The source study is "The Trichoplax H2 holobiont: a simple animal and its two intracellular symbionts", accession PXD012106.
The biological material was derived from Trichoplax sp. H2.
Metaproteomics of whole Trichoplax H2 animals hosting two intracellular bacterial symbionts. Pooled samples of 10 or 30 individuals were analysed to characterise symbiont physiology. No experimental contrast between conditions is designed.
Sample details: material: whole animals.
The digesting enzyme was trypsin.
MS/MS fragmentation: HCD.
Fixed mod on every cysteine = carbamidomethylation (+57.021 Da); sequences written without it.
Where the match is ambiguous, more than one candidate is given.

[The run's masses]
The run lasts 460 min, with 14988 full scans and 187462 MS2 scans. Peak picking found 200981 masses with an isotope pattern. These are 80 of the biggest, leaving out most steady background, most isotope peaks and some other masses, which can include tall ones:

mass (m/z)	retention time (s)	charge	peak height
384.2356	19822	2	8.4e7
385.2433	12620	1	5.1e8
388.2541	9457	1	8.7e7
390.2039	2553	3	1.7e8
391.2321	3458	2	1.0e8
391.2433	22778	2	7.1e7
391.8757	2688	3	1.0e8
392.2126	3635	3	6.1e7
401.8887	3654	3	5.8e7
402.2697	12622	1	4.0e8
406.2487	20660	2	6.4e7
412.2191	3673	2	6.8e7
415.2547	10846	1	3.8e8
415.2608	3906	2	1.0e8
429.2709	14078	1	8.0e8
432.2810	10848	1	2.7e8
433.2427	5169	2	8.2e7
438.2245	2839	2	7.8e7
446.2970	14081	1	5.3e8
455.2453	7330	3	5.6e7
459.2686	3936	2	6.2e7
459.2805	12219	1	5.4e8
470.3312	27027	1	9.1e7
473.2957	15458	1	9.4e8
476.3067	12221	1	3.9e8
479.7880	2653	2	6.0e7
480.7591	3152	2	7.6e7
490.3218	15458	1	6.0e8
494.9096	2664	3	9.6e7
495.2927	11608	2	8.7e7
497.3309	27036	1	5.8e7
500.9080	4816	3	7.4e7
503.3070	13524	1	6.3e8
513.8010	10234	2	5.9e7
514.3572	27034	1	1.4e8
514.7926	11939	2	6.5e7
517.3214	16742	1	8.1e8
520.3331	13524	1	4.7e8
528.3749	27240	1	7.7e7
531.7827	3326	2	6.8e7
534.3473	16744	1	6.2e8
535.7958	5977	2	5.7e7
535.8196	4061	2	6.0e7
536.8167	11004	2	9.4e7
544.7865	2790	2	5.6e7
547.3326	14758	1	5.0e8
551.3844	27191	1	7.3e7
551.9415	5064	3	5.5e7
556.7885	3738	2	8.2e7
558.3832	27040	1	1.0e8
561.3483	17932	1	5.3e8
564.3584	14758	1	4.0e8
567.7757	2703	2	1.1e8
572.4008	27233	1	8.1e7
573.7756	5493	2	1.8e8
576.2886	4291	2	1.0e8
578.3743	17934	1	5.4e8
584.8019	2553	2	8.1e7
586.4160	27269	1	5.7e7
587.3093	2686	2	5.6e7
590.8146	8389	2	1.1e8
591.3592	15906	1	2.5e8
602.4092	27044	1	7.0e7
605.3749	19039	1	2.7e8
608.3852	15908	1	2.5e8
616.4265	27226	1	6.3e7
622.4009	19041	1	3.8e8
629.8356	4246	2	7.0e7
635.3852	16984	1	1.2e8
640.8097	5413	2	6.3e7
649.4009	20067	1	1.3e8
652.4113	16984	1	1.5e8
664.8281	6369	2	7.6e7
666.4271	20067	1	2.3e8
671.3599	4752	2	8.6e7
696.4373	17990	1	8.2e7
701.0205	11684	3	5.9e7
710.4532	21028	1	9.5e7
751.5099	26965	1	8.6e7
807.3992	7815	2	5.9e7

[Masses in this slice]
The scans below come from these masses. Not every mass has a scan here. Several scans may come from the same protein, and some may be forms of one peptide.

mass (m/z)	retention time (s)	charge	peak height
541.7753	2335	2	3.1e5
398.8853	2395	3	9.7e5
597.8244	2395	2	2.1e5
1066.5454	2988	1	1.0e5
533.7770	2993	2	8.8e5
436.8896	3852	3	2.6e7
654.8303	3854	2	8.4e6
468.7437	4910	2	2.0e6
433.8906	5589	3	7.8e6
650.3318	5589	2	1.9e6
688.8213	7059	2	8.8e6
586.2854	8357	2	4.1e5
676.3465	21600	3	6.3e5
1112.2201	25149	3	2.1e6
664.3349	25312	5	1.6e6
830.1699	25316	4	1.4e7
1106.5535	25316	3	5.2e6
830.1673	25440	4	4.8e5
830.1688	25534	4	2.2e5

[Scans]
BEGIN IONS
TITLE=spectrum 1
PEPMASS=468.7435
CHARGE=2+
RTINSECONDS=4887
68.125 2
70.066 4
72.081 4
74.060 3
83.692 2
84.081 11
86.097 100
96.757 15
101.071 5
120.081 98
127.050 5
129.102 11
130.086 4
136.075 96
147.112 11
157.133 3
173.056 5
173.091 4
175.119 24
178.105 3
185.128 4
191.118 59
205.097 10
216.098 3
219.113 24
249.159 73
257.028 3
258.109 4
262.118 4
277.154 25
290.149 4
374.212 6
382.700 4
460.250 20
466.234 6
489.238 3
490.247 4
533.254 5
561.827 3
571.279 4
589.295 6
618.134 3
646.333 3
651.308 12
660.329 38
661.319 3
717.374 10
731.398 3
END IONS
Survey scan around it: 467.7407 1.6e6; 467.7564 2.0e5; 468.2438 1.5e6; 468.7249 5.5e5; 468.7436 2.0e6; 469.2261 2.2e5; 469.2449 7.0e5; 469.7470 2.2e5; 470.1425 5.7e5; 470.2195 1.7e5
Candidates, best first:
#1 YLAEVADR 0.99
From: 14-3-3 domain-containing protein (TRIADDRAFT_63361, B3S468, Trichoplax adhaerens)
Assignments:
175.12: y1
290.15: y2
460.25: y4
589.30: y5
660.33: y6
277.15: b2
571.28: y5-H2O
249.16: a2
157.13: int(LA-CO)
185.13: int(LA)
72.08: imm(V)
86.10: imm(L/I)
136.08: imm(Y)

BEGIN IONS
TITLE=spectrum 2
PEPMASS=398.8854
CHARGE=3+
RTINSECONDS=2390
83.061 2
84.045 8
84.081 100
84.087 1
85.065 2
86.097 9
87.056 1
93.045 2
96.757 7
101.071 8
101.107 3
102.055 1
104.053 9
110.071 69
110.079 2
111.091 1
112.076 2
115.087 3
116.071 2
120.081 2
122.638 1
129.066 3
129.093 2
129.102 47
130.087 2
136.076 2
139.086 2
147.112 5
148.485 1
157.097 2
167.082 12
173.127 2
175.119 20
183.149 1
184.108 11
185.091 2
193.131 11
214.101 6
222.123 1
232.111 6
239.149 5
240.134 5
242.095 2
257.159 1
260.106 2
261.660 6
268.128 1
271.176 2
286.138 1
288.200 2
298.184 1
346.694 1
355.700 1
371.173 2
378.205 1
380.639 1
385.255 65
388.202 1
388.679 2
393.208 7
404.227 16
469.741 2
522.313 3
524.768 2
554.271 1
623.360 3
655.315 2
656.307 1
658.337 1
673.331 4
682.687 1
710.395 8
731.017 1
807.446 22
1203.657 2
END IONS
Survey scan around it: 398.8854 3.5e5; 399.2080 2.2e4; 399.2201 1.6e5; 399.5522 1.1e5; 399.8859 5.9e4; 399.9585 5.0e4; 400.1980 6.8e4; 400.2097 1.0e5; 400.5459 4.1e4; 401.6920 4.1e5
Candidates, best first:
#1 KQMPSTHPIR 0.99
From: 14-3-3 domain-containing protein (TRIADDRAFT_63361, B3S468, Trichoplax adhaerens)
Assignments:
175.12: y1
288.20: y2
385.26: y3
193.13: y3^2+
522.31: y4
261.66: y4^2+
623.36: y5
710.40: y6
355.70: y6^2+
807.45: y7
404.23: y7^2+
469.74: y8^2+
257.16: b2
388.20: b3
673.33: b6
271.18: y2-NH3
346.69: y6-H2O^2+
524.77: y9-H2O^2+
239.15: b2-H2O
240.13: b2-NH3
120.08: b2-H2O^2+
371.17: b3-NH3
554.27: b5-H2O
655.32: b6-H2O
656.31: b6-NH3
101.11: a1
393.21: p-NH3^3+
157.10: int(PS-CO)
167.08: int(PS-H2O)
185.09: int(PS)
232.11: int(QM-CO)
260.11: int(QM)
268.13: int(PST-H2O)
286.14: int(PST)
84.05: imm(Q-NH3)
84.08: imm(K-NH3)
86.10: imm(L/I)
101.07: imm(Q)
104.05: imm(M)
110.07: imm(H)

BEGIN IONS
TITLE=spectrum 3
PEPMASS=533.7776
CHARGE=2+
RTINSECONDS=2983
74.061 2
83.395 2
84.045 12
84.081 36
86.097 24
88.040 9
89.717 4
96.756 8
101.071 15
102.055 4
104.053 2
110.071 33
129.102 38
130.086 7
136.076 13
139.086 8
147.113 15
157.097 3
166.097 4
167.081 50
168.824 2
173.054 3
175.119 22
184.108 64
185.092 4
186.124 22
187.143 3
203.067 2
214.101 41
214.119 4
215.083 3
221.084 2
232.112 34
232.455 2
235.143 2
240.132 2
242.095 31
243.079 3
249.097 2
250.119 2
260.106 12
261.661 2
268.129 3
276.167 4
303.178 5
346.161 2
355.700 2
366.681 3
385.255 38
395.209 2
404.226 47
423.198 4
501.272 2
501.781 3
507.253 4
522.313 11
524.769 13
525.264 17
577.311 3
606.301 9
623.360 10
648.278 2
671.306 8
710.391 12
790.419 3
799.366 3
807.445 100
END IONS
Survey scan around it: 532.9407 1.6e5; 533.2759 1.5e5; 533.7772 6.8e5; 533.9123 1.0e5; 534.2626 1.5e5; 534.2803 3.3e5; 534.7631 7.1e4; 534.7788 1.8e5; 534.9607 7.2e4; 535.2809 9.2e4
Compared with scan 2, this peptide measures about 128.09 Da lighter. The peaks in common include scan 2's y3, y4, y4^2+, y5, y6, y6^2+, y7 and y7^2+. Moved by the same mass: scan 2's b3 to 260.11 (b2 here).
Candidates, best first:
#1 QMPSTHPIR 0.99
From: 14-3-3 domain-containing protein (TRIADDRAFT_63361, B3S468, Trichoplax adhaerens)
Assignments:
175.12: y1
385.26: y3
522.31: y4
261.66: y4^2+
623.36: y5
710.39: y6
355.70: y6^2+
807.45: y7
404.23: y7^2+
260.11: b2
303.18: y5-H2O^2+
790.42: y7-NH3
242.10: b2-H2O
243.08: b2-NH3
101.07: a1
232.11: a2
524.77: p-H2O^2+
525.26: p-NH3^2+
157.10: int(PS-CO)
167.08: int(PS-H2O)
185.09: int(PS)
423.20: int(PSTH)
74.06: imm(T)
84.05: imm(Q-NH3)
86.10: imm(L/I)
104.05: imm(M)
110.07: imm(H)

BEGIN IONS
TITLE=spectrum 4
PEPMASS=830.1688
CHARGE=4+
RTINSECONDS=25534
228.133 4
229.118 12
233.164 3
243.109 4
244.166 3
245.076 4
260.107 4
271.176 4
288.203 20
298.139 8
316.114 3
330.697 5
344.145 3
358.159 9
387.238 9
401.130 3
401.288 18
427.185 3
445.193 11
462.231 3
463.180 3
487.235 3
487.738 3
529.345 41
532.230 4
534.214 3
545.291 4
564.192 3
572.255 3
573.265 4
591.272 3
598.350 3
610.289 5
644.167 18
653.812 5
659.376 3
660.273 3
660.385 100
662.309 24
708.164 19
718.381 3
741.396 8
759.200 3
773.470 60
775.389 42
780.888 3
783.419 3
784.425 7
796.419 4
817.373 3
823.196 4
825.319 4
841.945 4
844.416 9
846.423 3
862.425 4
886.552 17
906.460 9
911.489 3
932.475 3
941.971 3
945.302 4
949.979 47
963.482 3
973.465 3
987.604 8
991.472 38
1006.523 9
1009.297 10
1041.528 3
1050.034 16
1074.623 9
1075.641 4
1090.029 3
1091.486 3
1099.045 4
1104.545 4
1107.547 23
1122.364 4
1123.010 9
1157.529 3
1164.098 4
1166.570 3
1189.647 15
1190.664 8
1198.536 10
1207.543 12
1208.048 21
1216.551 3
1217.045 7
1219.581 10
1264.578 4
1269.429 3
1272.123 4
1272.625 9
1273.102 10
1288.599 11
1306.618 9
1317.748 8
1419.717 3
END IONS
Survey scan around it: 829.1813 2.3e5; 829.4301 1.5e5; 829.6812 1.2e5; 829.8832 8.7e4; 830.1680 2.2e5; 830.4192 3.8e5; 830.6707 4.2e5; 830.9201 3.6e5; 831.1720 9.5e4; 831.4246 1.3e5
Candidates, best first:
#1 KAFDEAISELDSLSEDSYKDSTLIMQLLR 0.99
From: 14-3-3 domain-containing protein (TRIADDRAFT_63361, B3S468, Trichoplax adhaerens)
Assignments:
288.20: y2
401.29: y3
529.35: y4
660.39: y5
330.70: y5^2+
773.47: y6
387.24: y6^2+
886.55: y7
987.60: y8
1074.62: y9
1189.65: y10
1317.75: y11
659.38: y11^2+
784.43: y13^2+
841.95: y14^2+
906.46: y15^2+
949.98: y16^2+
1006.52: y17^2+
1050.03: y18^2+
1107.55: y19^2+
1164.10: y20^2+
1272.12: y22^2+
462.23: b4
591.27: b5
662.31: b6
775.39: b7
862.43: b8
991.47: b9
1104.55: b10
1219.58: b11
610.29: b11^2+
1306.62: b12
653.81: b12^2+
1419.72: b13
1216.55: b22^2+
1273.10: b23^2+
271.18: y2-NH3
1041.53: y18-NH3^2+
1099.05: y19-NH3^2+
573.27: b5-H2O
844.42: b8-H2O
973.47: b9-H2O
487.24: b9-H2O^2+
1288.60: b12-H2O
1157.53: b21-NH3^2+
1207.54: b22-H2O^2+
1208.05: b22-NH3^2+
1264.58: b23-NH3^2+
963.48: a9
229.12: int(LD)
245.08: int(DE)
260.11: int(MQ)
316.11: int(DEA)
358.16: int(ELD)
445.19: int(SELD)
463.18: int(AFDE)
487.74: b9-H2O^2+ iso1
1217.05: b22^2+ iso1
1272.63: y22^2+ iso1

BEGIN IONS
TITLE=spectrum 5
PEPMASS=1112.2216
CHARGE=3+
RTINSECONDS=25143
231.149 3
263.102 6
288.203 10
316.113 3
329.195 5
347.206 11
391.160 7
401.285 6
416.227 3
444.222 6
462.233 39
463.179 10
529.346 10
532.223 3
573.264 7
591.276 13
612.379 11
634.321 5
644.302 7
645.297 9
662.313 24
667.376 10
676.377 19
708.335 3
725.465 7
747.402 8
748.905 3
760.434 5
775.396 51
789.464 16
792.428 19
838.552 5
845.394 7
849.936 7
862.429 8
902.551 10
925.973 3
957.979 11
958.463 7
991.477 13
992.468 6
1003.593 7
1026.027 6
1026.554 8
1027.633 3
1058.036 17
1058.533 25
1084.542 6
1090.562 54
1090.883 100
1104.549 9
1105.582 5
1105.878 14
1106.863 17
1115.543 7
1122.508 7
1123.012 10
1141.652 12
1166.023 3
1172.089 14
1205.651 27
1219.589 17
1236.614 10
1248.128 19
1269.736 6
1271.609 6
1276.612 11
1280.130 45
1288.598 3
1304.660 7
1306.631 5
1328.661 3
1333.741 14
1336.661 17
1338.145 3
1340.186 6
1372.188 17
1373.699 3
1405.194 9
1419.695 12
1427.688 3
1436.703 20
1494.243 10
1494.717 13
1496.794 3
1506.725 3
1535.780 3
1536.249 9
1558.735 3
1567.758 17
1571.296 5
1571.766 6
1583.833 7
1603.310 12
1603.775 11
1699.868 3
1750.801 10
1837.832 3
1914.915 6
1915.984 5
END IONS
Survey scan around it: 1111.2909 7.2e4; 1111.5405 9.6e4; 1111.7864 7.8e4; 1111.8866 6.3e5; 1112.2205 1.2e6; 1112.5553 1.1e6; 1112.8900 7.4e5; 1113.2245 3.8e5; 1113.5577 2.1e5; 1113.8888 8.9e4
Candidates, best first:
#1 KAFDEAISELDSLSEDSYKDSTLIM[Oxidation]QLLR selected as M+1 0.98
From: 14-3-3 domain-containing protein (TRIADDRAFT_63361, B3S468, Trichoplax adhaerens)
Assignments:
288.20: y2
401.29: y3
529.35: y4
676.38: y5
789.46: y6
902.55: y7
1003.59: y8
1205.65: y10
1333.74: y11
667.38: y11^2+
1496.79: y12
748.91: y12^2+
1583.83: y13
792.43: y13^2+
849.94: y14^2+
1914.92: y16
957.98: y16^2+
1058.04: y18^2+
1115.54: y19^2+
1172.09: y20^2+
1236.61: y21^2+
1280.13: y22^2+
1336.66: y23^2+
1372.19: y24^2+
1436.70: y25^2+
1494.24: y26^2+
1567.76: y27^2+
347.21: b3
462.23: b4
591.28: b5
662.31: b6
775.40: b7
862.43: b8
991.48: b9
1104.55: b10
1219.59: b11
1306.63: b12
1419.70: b13
1506.73: b14
1750.80: b16
1837.83: b17
1122.51: b20^2+
1166.02: b21^2+
612.38: y5-CH4SO
725.47: y6-CH4SO
838.55: y7-CH4SO
1141.65: y10-CH4SO
925.97: y16-CH4SO^2+
1026.03: y18-CH4SO^2+
1248.13: y22-CH4SO^2+
1271.61: y22-NH3^2+
1304.66: y23-CH4SO^2+
1340.19: y24-CH4SO^2+
1427.69: y25-H2O^2+
1558.74: y27-H2O^2+
329.20: b3-H2O
444.22: b4-H2O
573.26: b5-H2O
644.30: b6-H2O
645.30: b6-NH3
845.39: b8-NH3
1288.60: b12-H2O
1571.77: b28-NH3^2+
634.32: a6
747.40: a7
1105.88: p-H2O^3+
263.10: int(FD)
316.11: int(DEA)
463.18: int(AFDE)
1058.53: y18^2+ iso1
1123.01: b20^2+ iso1

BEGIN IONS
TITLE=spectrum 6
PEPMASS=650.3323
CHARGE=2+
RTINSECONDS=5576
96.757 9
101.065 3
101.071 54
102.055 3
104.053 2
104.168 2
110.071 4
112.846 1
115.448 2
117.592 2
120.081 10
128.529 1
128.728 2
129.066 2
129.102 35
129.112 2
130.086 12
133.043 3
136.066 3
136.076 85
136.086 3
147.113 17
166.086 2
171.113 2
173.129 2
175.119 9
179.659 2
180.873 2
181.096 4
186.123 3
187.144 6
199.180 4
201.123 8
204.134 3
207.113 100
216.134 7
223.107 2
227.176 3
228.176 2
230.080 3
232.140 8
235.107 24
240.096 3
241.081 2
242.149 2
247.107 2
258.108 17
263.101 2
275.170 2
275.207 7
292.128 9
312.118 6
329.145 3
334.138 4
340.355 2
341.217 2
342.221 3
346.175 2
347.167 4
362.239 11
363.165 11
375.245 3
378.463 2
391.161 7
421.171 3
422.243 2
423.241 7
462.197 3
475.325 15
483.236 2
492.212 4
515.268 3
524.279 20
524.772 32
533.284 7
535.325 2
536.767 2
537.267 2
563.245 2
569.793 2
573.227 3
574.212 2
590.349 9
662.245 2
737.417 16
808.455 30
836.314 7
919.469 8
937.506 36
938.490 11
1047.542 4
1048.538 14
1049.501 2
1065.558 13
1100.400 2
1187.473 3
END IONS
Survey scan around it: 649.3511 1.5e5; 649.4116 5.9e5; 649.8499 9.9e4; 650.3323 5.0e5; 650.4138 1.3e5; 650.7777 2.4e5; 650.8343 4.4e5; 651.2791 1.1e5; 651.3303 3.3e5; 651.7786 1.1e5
Candidates, best first:
#1 AYQEAFDLSKK 0.99
From: 14-3-3 domain-containing protein (TRIADDRAFT_63361, B3S468, Trichoplax adhaerens)
Assignments:
147.11: y1
275.21: y2
362.24: y3
475.33: y4
590.35: y5
737.42: y6
808.46: y7
937.51: y8
1065.56: y9
533.28: y9^2+
235.11: b2
363.17: b3
492.21: b4
563.25: b5
129.10: y1-H2O
130.09: y1-NH3
1047.54: y9-H2O
1048.54: y9-NH3
524.28: y9-H2O^2+
524.77: y9-NH3^2+
207.11: a2
173.13: int(LS-CO)
201.12: int(LS)
216.13: int(SK)
240.10: int(QE-H2O)
258.11: int(QE)
263.10: int(FD)
292.13: int(YQ)
329.15: int(QEA)
334.14: int(AFD)
421.17: int(YQE)
101.07: imm(Q)
102.06: imm(E)
120.08: imm(F)
136.08: imm(Y)

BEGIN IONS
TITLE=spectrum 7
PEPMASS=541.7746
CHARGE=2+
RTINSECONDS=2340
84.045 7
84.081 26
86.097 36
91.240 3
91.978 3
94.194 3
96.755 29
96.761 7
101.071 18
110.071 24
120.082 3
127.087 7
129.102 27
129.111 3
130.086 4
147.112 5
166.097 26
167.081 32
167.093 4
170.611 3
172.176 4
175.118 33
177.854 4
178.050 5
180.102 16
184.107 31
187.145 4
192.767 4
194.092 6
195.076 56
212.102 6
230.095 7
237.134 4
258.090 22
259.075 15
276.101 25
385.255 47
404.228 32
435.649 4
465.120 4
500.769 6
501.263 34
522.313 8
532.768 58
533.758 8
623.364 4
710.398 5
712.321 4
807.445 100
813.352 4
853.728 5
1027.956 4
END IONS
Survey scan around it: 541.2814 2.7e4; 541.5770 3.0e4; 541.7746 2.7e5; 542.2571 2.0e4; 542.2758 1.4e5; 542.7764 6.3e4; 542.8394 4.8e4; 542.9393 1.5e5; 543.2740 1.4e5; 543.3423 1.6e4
Compared with scan 3, this peptide measures about 15.99 Da heavier. Shared peaks include scan 3's y1, y3, y4, y5, y6, y7 and y7^2+. Shifted by that mass: scan 3's b2 to 276.10.
Candidates, best first:
#1 QM[Oxidation]PSTHPIR 0.99
From: 14-3-3 domain-containing protein (TRIADDRAFT_63361, B3S468, Trichoplax adhaerens)
Assignments:
175.12: y1
385.26: y3
522.31: y4
623.36: y5
710.40: y6
807.45: y7
404.23: y7^2+
276.10: b2
212.10: b2-CH4SO
258.09: b2-H2O
259.08: b2-NH3
101.07: a1
532.77: p-H2O^2+
84.05: imm(Q-NH3)
86.10: imm(L/I)
110.07: imm(H)

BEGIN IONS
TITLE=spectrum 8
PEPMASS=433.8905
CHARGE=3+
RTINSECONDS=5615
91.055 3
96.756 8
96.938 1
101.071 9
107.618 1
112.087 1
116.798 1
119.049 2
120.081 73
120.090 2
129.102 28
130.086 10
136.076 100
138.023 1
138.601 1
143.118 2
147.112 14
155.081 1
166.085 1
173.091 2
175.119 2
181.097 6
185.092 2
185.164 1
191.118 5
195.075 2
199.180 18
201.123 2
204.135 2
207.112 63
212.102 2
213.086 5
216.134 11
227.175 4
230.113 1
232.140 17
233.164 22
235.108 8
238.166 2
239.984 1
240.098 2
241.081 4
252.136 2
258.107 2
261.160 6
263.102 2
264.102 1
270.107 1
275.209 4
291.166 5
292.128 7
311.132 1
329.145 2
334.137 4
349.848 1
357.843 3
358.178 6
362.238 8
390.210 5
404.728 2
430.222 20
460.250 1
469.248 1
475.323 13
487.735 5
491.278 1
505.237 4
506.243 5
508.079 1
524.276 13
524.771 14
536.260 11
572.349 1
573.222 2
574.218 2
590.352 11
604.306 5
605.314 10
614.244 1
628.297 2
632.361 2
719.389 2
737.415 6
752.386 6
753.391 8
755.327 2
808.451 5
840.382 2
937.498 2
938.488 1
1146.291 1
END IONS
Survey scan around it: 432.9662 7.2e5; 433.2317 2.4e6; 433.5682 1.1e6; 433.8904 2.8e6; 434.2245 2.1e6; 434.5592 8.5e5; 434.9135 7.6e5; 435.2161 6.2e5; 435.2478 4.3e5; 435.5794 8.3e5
The same neutral mass as scan 6, at another charge. Recurring here: scan 6's y1, y2, y3, y4, y5, y6, y7 and y8.
Candidates, best first:
#1 AYQEAFDLSKK 0.99
From: 14-3-3 domain-containing protein (TRIADDRAFT_63361, B3S468, Trichoplax adhaerens)
Assignments:
147.11: y1
275.21: y2
362.24: y3
475.32: y4
238.17: y4^2+
590.35: y5
737.42: y6
808.45: y7
404.73: y7^2+
937.50: y8
469.25: y8^2+
235.11: b2
129.10: y1-H2O
130.09: y1-NH3
572.35: y5-H2O
460.25: y8-H2O^2+
524.28: y9-H2O^2+
524.77: y9-NH3^2+
207.11: a2
201.12: int(LS)
216.13: int(SK)
230.11: int(QE-CO)
240.10: int(QE-H2O)
258.11: int(QE)
263.10: int(FD)
292.13: int(YQ)
311.13: int(QEA-H2O)
329.15: int(QEA)
334.14: int(AFD)
101.07: imm(Q)
120.08: imm(F)
136.08: imm(Y)

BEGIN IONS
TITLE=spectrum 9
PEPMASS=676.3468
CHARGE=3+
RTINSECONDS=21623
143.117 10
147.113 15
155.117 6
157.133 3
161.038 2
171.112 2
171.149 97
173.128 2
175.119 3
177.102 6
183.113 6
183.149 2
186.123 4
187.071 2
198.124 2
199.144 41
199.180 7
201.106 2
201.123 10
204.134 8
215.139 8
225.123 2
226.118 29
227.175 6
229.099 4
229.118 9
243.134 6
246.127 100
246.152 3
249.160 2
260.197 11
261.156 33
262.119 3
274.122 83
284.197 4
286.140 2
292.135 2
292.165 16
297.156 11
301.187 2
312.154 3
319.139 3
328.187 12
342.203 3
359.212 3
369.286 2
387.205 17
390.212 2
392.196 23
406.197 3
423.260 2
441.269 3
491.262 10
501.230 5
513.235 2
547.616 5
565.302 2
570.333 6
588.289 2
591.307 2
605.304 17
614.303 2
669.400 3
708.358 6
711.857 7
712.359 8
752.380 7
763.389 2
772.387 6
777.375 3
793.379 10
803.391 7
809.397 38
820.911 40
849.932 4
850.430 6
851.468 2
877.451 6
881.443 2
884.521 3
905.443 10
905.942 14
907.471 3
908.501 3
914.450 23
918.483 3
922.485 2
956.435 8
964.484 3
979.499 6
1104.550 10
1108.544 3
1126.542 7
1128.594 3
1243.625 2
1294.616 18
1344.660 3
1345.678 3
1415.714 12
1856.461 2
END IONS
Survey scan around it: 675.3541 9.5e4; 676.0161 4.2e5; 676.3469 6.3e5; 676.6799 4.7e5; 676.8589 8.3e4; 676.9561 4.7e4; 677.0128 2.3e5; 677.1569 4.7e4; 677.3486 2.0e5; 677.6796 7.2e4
Candidates, best first:
#1 CLIPQATDDESKVFYLK 0.90
From: 14-3-3 domain-containing protein (TRIADDRAFT_63361, B3S468, Trichoplax adhaerens)
Assignments:
147.11: y1
260.20: y2
423.26: y3
570.33: y4
669.40: y5
884.52: y7
1128.59: y9
1243.63: y10
1344.66: y11
1415.71: y12
708.36: y12^2+
772.39: y13^2+
820.91: y14^2+
877.45: y15^2+
274.12: b2
387.21: b3
763.39: y13-H2O^2+
246.13: a2
359.21: a3
297.16: int(PQA)
513.24: int(PQATD)
Apparently also in the isolation window: VVELYKGEEGLGFNVMGGK (3+, m/z 676.02): b2 199.14, y2 204.13, y3 261.16, b3 328.19, y4 392.20, b4 441.27, y5 491.26, y6 605.30, y7 752.38, y8 809.40, y9 922.49, y10 979.50, b10 1104.55, y11 1108.54, y13 1294.62

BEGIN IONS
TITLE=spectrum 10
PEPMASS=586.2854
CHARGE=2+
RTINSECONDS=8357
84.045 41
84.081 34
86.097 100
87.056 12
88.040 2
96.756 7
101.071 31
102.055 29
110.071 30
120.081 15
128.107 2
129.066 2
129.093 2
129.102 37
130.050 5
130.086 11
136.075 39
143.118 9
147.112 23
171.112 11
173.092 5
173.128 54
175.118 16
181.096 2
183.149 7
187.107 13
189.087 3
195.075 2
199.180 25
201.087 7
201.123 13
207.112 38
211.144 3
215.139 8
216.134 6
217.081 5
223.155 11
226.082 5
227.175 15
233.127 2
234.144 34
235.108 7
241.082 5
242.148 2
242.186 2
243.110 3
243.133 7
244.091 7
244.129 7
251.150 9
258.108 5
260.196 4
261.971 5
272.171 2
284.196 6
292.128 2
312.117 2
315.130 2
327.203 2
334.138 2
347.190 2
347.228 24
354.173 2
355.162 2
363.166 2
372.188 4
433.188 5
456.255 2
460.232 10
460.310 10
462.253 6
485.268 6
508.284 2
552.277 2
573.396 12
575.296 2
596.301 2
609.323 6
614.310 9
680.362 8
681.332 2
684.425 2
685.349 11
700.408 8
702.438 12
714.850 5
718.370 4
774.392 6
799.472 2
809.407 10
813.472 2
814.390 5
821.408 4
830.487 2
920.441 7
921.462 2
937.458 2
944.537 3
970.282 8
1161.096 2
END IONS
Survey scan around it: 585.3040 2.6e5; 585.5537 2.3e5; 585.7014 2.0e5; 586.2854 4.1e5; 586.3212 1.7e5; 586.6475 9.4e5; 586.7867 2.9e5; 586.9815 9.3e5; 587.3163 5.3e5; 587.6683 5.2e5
Compared with scan 8, the neutral mass is about 128.09 Da lighter. Recurring here: scan 8's b2 and y1. Shifted by that mass: that scan's y3 to 234.14 (y2 here), y4 to 347.23 (y3 here), y5 to 462.25 (y4 here), y6 to 609.32 (y5 here), y7 to 680.36 (y6 here).
Candidates, best first:
#1 AYQEAFDLSK 0.99
From: 14-3-3 domain-containing protein (TRIADDRAFT_63361, B3S468, Trichoplax adhaerens)
Assignments:
147.11: y1
234.14: y2
347.23: y3
462.25: y4
609.32: y5
680.36: y6
809.41: y7
937.46: y8
235.11: b2
363.17: b3
129.10: y1-H2O
130.09: y1-NH3
216.13: y2-H2O
920.44: y8-NH3
460.23: y8-H2O^2+
207.11: a2
334.14: int(AFD)
84.05: imm(E-H2O)
84.08: imm(K-NH3)
86.10: imm(L/I)
88.04: imm(D)
101.07: imm(Q)
102.06: imm(E)
120.08: imm(F)
136.08: imm(Y)

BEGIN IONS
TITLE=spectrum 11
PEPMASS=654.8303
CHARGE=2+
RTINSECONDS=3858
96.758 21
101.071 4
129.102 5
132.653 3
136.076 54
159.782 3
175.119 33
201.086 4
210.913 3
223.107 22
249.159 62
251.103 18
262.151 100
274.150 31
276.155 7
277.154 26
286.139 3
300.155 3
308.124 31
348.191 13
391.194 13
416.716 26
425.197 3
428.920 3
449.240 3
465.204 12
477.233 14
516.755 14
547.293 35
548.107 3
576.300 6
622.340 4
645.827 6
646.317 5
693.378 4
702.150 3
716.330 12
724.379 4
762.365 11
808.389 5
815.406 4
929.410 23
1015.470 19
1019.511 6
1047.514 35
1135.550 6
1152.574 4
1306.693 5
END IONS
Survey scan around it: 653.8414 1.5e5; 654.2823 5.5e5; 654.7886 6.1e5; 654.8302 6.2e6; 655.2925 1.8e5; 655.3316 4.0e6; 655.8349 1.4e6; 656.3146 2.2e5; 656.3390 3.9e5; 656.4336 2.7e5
Candidates, best first:
#1 YLAEVADRESR 0.99
From: 14-3-3 domain-containing protein (TRIADDRAFT_63361, B3S468, Trichoplax adhaerens)
Assignments:
175.12: y1
262.15: y2
391.19: y3
547.29: y4
416.72: y7^2+
516.76: y9^2+
277.15: b2
348.19: b3
477.23: b4
576.30: b5
762.37: b7
1047.51: b9
716.33: y6-NH3
815.41: y7-NH3
1015.47: y9-NH3
249.16: a2
449.24: a4
1019.51: a9
645.83: p-H2O^2+
646.32: p-NH3^2+
201.09: int(AE)
286.14: int(VAD)
300.16: int(AEV)
136.08: imm(Y)

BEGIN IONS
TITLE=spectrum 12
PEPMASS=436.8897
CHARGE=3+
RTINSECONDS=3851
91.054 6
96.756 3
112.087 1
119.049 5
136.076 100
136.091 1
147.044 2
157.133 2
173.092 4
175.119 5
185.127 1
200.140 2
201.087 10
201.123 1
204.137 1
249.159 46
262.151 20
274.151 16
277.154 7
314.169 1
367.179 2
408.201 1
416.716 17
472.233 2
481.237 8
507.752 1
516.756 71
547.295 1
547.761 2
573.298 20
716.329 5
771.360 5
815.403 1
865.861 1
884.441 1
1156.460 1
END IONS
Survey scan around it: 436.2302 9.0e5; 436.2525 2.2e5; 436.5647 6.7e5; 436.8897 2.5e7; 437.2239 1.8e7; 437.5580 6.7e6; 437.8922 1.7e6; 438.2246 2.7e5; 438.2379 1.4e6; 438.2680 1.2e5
The same neutral mass as scan 11, at another charge and at about the same time. The peaks in common include scan 11's b2, y1, y2, y4, y7^2+ and y9^2+.
Candidates, best first:
#1 YLAEVADRESR 0.99
From: 14-3-3 domain-containing protein (TRIADDRAFT_63361, B3S468, Trichoplax adhaerens)
Assignments:
175.12: y1
262.15: y2
547.30: y4
274.15: y4^2+
367.18: y6^2+
416.72: y7^2+
481.24: y8^2+
516.76: y9^2+
573.30: y10^2+
277.15: b2
716.33: y6-NH3
815.40: y7-NH3
408.20: y7-NH3^2+
472.23: y8-H2O^2+
507.75: y9-H2O^2+
249.16: a2
157.13: int(LA-CO)
173.09: int(AE-CO)
185.13: int(LA)
201.09: int(AE)
314.17: int(LAE)
112.09: imm(R-NH3)
136.08: imm(Y)

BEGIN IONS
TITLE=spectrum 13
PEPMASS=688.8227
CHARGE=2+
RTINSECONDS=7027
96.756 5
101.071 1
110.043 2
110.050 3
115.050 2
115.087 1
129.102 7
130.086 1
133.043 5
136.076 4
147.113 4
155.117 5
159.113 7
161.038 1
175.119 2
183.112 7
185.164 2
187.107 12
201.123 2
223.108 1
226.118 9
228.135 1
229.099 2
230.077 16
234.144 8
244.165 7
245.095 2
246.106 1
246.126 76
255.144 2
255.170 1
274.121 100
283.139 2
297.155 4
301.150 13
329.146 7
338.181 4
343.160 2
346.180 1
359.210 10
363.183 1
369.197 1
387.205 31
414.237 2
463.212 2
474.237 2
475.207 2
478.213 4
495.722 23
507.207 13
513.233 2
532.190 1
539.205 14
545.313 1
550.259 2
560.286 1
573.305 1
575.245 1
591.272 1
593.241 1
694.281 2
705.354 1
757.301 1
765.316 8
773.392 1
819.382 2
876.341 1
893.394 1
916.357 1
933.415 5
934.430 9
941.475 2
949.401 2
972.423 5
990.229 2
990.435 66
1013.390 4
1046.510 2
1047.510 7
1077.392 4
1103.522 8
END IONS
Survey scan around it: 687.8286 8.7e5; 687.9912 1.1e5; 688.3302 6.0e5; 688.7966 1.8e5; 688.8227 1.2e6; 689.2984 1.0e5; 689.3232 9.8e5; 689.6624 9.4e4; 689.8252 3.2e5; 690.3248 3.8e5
Relative to scan 9, this peptide measures about 650.39 Da lighter. Shared peaks include scan 9's b2, b3 and y1. Shifted by that mass, divided by the ion's charge: that scan's y9 to 478.21 (y4 here), y10 to 593.24 (y5 here), y11 to 694.28 (y6 here), y12 to 765.32 (y7 here), y14^2+ to 495.72 (y9^2+ here).
Candidates, best first:
#1 CLIPQATDDESK 0.99
From: 14-3-3 domain-containing protein (TRIADDRAFT_63361, B3S468, Trichoplax adhaerens)
Assignments:
147.11: y1
234.14: y2
363.18: y3
478.21: y4
593.24: y5
694.28: y6
765.32: y7
893.39: y8
990.44: y9
495.72: y9^2+
1103.52: y10
274.12: b2
387.21: b3
129.10: y1-H2O
130.09: y1-NH3
972.42: y9-H2O
369.20: b3-H2O
133.04: a1
246.13: a2
359.21: a3
226.12: int(PQ)
283.14: int(QAT-H2O)
297.16: int(PQA)
301.15: int(QAT)
513.23: int(PQATD)
101.07: imm(Q)
Apparently also in the isolation window: GGDVINDLQNDSK (2+, m/z 687.83): b2 115.05, b3 230.08, b4 329.15, y4 463.21, y5 591.27, y7 819.38, y9 1046.51

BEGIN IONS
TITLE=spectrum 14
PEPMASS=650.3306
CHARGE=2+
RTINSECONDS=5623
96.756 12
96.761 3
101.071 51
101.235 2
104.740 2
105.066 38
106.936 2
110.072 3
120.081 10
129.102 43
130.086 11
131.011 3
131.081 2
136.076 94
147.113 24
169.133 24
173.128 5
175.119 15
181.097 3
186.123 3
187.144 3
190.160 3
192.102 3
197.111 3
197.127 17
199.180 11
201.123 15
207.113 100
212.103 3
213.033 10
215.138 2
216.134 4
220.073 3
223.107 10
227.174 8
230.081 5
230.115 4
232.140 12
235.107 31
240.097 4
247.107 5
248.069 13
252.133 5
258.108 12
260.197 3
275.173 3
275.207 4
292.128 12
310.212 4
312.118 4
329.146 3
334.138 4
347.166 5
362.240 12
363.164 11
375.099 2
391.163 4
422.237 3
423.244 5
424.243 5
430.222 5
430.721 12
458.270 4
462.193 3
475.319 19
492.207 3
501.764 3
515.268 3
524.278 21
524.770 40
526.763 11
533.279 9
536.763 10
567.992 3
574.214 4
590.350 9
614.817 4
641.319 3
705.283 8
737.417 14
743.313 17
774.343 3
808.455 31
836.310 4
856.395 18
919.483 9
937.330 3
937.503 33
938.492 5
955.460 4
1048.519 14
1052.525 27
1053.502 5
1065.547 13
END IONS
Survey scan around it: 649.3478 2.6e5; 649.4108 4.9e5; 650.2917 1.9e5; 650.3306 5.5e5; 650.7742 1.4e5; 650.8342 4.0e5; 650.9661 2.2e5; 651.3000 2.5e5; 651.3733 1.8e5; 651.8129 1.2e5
The same neutral mass as scan 8, in a different charge state and at about the same time. Recurring here: that scan's y1, y2, y3, y4, y5, y6, y7 and y8.
Candidates, best first:
#1 AYQEAFDLSKK 0.99
From: 14-3-3 domain-containing protein (TRIADDRAFT_63361, B3S468, Trichoplax adhaerens)
Assignments:
147.11: y1
275.21: y2
362.24: y3
475.32: y4
590.35: y5
737.42: y6
808.46: y7
937.50: y8
1065.55: y9
533.28: y9^2+
614.82: y10^2+
235.11: b2
363.16: b3
492.21: b4
129.10: y1-H2O
130.09: y1-NH3
919.48: y8-H2O
1048.52: y9-NH3
524.28: y9-H2O^2+
524.77: y9-NH3^2+
207.11: a2
641.32: p-H2O^2+
173.13: int(LS-CO)
201.12: int(LS)
216.13: int(SK)
230.12: int(QE-CO)
240.10: int(QE-H2O)
258.11: int(QE)
292.13: int(YQ)
329.15: int(QEA)
334.14: int(AFD)
101.07: imm(Q)
120.08: imm(F)
136.08: imm(Y)

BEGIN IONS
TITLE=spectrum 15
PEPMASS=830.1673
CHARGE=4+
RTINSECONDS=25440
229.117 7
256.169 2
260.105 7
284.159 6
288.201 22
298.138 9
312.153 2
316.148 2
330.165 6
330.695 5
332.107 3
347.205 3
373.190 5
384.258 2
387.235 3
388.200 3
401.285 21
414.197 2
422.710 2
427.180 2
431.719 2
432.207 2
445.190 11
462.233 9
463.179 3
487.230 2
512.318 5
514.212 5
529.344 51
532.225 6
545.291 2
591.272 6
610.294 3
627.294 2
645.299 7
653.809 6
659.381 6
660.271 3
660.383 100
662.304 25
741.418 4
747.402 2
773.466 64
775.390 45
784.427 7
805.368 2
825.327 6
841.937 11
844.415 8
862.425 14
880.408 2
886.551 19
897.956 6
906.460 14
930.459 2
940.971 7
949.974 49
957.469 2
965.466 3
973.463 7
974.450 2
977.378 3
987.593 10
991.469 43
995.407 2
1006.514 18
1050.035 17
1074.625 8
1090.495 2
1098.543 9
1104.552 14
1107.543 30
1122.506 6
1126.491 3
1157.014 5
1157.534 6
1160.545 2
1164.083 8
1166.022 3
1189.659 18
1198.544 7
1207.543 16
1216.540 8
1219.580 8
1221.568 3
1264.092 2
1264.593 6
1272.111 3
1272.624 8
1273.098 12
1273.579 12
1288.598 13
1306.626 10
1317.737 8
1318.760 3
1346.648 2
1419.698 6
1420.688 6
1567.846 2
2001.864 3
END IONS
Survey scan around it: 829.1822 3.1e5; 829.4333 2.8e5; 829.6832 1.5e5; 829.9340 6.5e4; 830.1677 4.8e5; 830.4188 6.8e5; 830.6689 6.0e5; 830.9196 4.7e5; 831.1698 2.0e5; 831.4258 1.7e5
The same precursor as scan 4, but 2 min earlier. Shared peaks include that scan's y14^2+, y15^2+, y16^2+, y17^2+, y18^2+, y19^2+, y20^2+ and y22^2+.
Candidates, best first:
#1 KAFDEAISELDSLSEDSYKDSTLIMQLLR 0.99
From: 14-3-3 domain-containing protein (TRIADDRAFT_63361, B3S468, Trichoplax adhaerens)
Assignments:
288.20: y2
401.29: y3
529.34: y4
660.38: y5
330.70: y5^2+
773.47: y6
387.24: y6^2+
886.55: y7
987.59: y8
1074.63: y9
1189.66: y10
1317.74: y11
659.38: y11^2+
1567.85: y13
784.43: y13^2+
841.94: y14^2+
906.46: y15^2+
949.97: y16^2+
1006.51: y17^2+
1050.04: y18^2+
1107.54: y19^2+
1164.08: y20^2+
1272.11: y22^2+
347.21: b3
462.23: b4
591.27: b5
662.30: b6
775.39: b7
388.20: b7^2+
862.43: b8
431.72: b8^2+
991.47: b9
1104.55: b10
1219.58: b11
610.29: b11^2+
1306.63: b12
653.81: b12^2+
1419.70: b13
1122.51: b20^2+
1166.02: b21^2+
1216.54: b22^2+
1273.10: b23^2+
384.26: y3-NH3
512.32: y4-NH3
897.96: y15-NH3^2+
940.97: y16-H2O^2+
1098.54: y19-H2O^2+
844.42: b8-H2O
422.71: b8-H2O^2+
973.46: b9-H2O
974.45: b9-NH3
487.23: b9-H2O^2+
1288.60: b12-H2O
645.30: b12-NH3^2+
1157.01: b21-H2O^2+
1207.54: b22-H2O^2+
1264.09: b23-H2O^2+
1264.59: b23-NH3^2+
747.40: a7
229.12: int(LD)
260.11: int(MQ)
298.14: int(LDS-H2O)
312.15: int(ISE-H2O)
316.15: int(LDS)
330.17: int(ISE)
332.11: int(SED)
373.19: int(IMQ)
432.21: int(KDST)
445.19: int(SELD)
463.18: int(AFDE)
1272.62: y22^2+ iso1

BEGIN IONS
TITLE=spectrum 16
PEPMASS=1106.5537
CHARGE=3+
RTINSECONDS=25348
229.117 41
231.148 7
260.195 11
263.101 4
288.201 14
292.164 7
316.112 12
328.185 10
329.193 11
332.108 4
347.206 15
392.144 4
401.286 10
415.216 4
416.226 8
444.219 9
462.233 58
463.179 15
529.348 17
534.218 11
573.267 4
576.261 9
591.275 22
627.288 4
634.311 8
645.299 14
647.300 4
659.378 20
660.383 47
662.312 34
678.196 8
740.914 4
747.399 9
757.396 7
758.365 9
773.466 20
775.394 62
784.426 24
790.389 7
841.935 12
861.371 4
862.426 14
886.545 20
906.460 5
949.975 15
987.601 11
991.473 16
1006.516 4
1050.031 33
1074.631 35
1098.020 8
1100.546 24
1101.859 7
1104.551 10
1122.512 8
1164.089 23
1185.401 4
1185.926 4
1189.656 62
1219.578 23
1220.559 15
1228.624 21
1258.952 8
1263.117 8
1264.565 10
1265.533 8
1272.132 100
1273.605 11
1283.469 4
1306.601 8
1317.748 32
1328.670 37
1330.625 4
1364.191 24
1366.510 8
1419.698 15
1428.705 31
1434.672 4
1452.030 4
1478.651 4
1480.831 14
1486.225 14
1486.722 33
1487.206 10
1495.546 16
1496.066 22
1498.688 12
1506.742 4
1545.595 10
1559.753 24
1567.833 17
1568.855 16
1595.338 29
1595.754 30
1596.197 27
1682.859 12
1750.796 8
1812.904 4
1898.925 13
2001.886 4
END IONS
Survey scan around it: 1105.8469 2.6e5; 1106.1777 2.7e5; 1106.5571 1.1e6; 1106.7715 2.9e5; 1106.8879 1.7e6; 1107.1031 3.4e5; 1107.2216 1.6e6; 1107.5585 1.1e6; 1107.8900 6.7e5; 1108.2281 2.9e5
The same neutral mass as scan 15, in a different charge state, but 2 min earlier. Recurring here: scan 15's y13^2+, y14^2+, y15^2+, y16^2+, y17^2+, y18^2+, y20^2+ and y22^2+.
Candidates, best first:
#1 KAFDEAISELDSLSEDSYKDSTLIMQLLR 0.98
From: 14-3-3 domain-containing protein (TRIADDRAFT_63361, B3S468, Trichoplax adhaerens)
Assignments:
288.20: y2
401.29: y3
529.35: y4
660.38: y5
773.47: y6
886.55: y7
987.60: y8
1074.63: y9
1189.66: y10
1317.75: y11
659.38: y11^2+
740.91: y12^2+
1567.83: y13
784.43: y13^2+
1682.86: y14
841.94: y14^2+
906.46: y15^2+
1898.93: y16
949.98: y16^2+
1006.52: y17^2+
1050.03: y18^2+
1164.09: y20^2+
1228.62: y21^2+
1272.13: y22^2+
1328.67: y23^2+
1364.19: y24^2+
1428.71: y25^2+
1486.23: y26^2+
1559.75: y27^2+
347.21: b3
462.23: b4
591.28: b5
662.31: b6
775.39: b7
862.43: b8
991.47: b9
1104.55: b10
1219.58: b11
1306.60: b12
1419.70: b13
1506.74: b14
1750.80: b16
1122.51: b20^2+
1263.12: y22-H2O^2+
329.19: b3-H2O
444.22: b4-H2O
573.27: b5-H2O
758.37: b7-NH3
1264.57: b23-NH3^2+
747.40: a7
1100.55: p-H2O^3+
229.12: int(LD)
263.10: int(FD)
292.16: int(YK)
316.11: int(DEA)
332.11: int(SED)
392.14: int(FDE)
463.18: int(AFDE)
1486.72: y26^2+ iso1

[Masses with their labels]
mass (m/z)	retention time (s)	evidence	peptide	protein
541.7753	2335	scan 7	QM[Oxidation]PSTHPIR	14-3-3 domain-containing protein (B3S468)
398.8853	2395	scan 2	KQMPSTHPIR	14-3-3 domain-containing protein (B3S468)
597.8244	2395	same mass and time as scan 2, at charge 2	KQMPSTHPIR	14-3-3 domain-containing protein (B3S468)
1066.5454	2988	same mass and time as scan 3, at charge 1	QMPSTHPIR	14-3-3 domain-containing protein (B3S468)
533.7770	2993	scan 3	QMPSTHPIR	14-3-3 domain-containing protein (B3S468)
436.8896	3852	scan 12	YLAEVADRESR	14-3-3 domain-containing protein (B3S468)
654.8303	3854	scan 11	YLAEVADRESR	14-3-3 domain-containing protein (B3S468)
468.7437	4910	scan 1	YLAEVADR	14-3-3 domain-containing protein (B3S468)
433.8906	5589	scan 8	AYQEAFDLSKK	14-3-3 domain-containing protein (B3S468)
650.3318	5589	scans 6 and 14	AYQEAFDLSKK	14-3-3 domain-containing protein (B3S468)
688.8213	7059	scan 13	CLIPQATDDESK	14-3-3 domain-containing protein (B3S468)
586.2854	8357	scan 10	AYQEAFDLSK	14-3-3 domain-containing protein (B3S468)
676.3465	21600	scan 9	CLIPQATDDESKVFYLK	14-3-3 domain-containing protein (B3S468)
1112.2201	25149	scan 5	KAFDEAISELDSLSEDSYKDSTLIM[Oxidation]QLLR selected as M+1	14-3-3 domain-containing protein (B3S468)
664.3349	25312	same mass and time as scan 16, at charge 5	KAFDEAISELDSLSEDSYKDSTLIMQLLR	14-3-3 domain-containing protein (B3S468)
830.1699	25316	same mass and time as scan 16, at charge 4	KAFDEAISELDSLSEDSYKDSTLIMQLLR	14-3-3 domain-containing protein (B3S468)
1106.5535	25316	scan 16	KAFDEAISELDSLSEDSYKDSTLIMQLLR	14-3-3 domain-containing protein (B3S468)
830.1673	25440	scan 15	KAFDEAISELDSLSEDSYKDSTLIMQLLR	14-3-3 domain-containing protein (B3S468)
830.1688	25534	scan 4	KAFDEAISELDSLSEDSYKDSTLIMQLLR	14-3-3 domain-containing protein (B3S468)

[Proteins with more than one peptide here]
- Scans 1, 2, 3, 4, 5, 6, 7, 8, 9, 10, 11, 12, 13, 14, 15 and 16: 9 peptides of 14-3-3 domain-containing protein (TRIADDRAFT_63361, B3S468, Trichoplax adhaerens). These scans cover residues 108-124, 132-142, 152-171 and 198-226 of its 246 residues.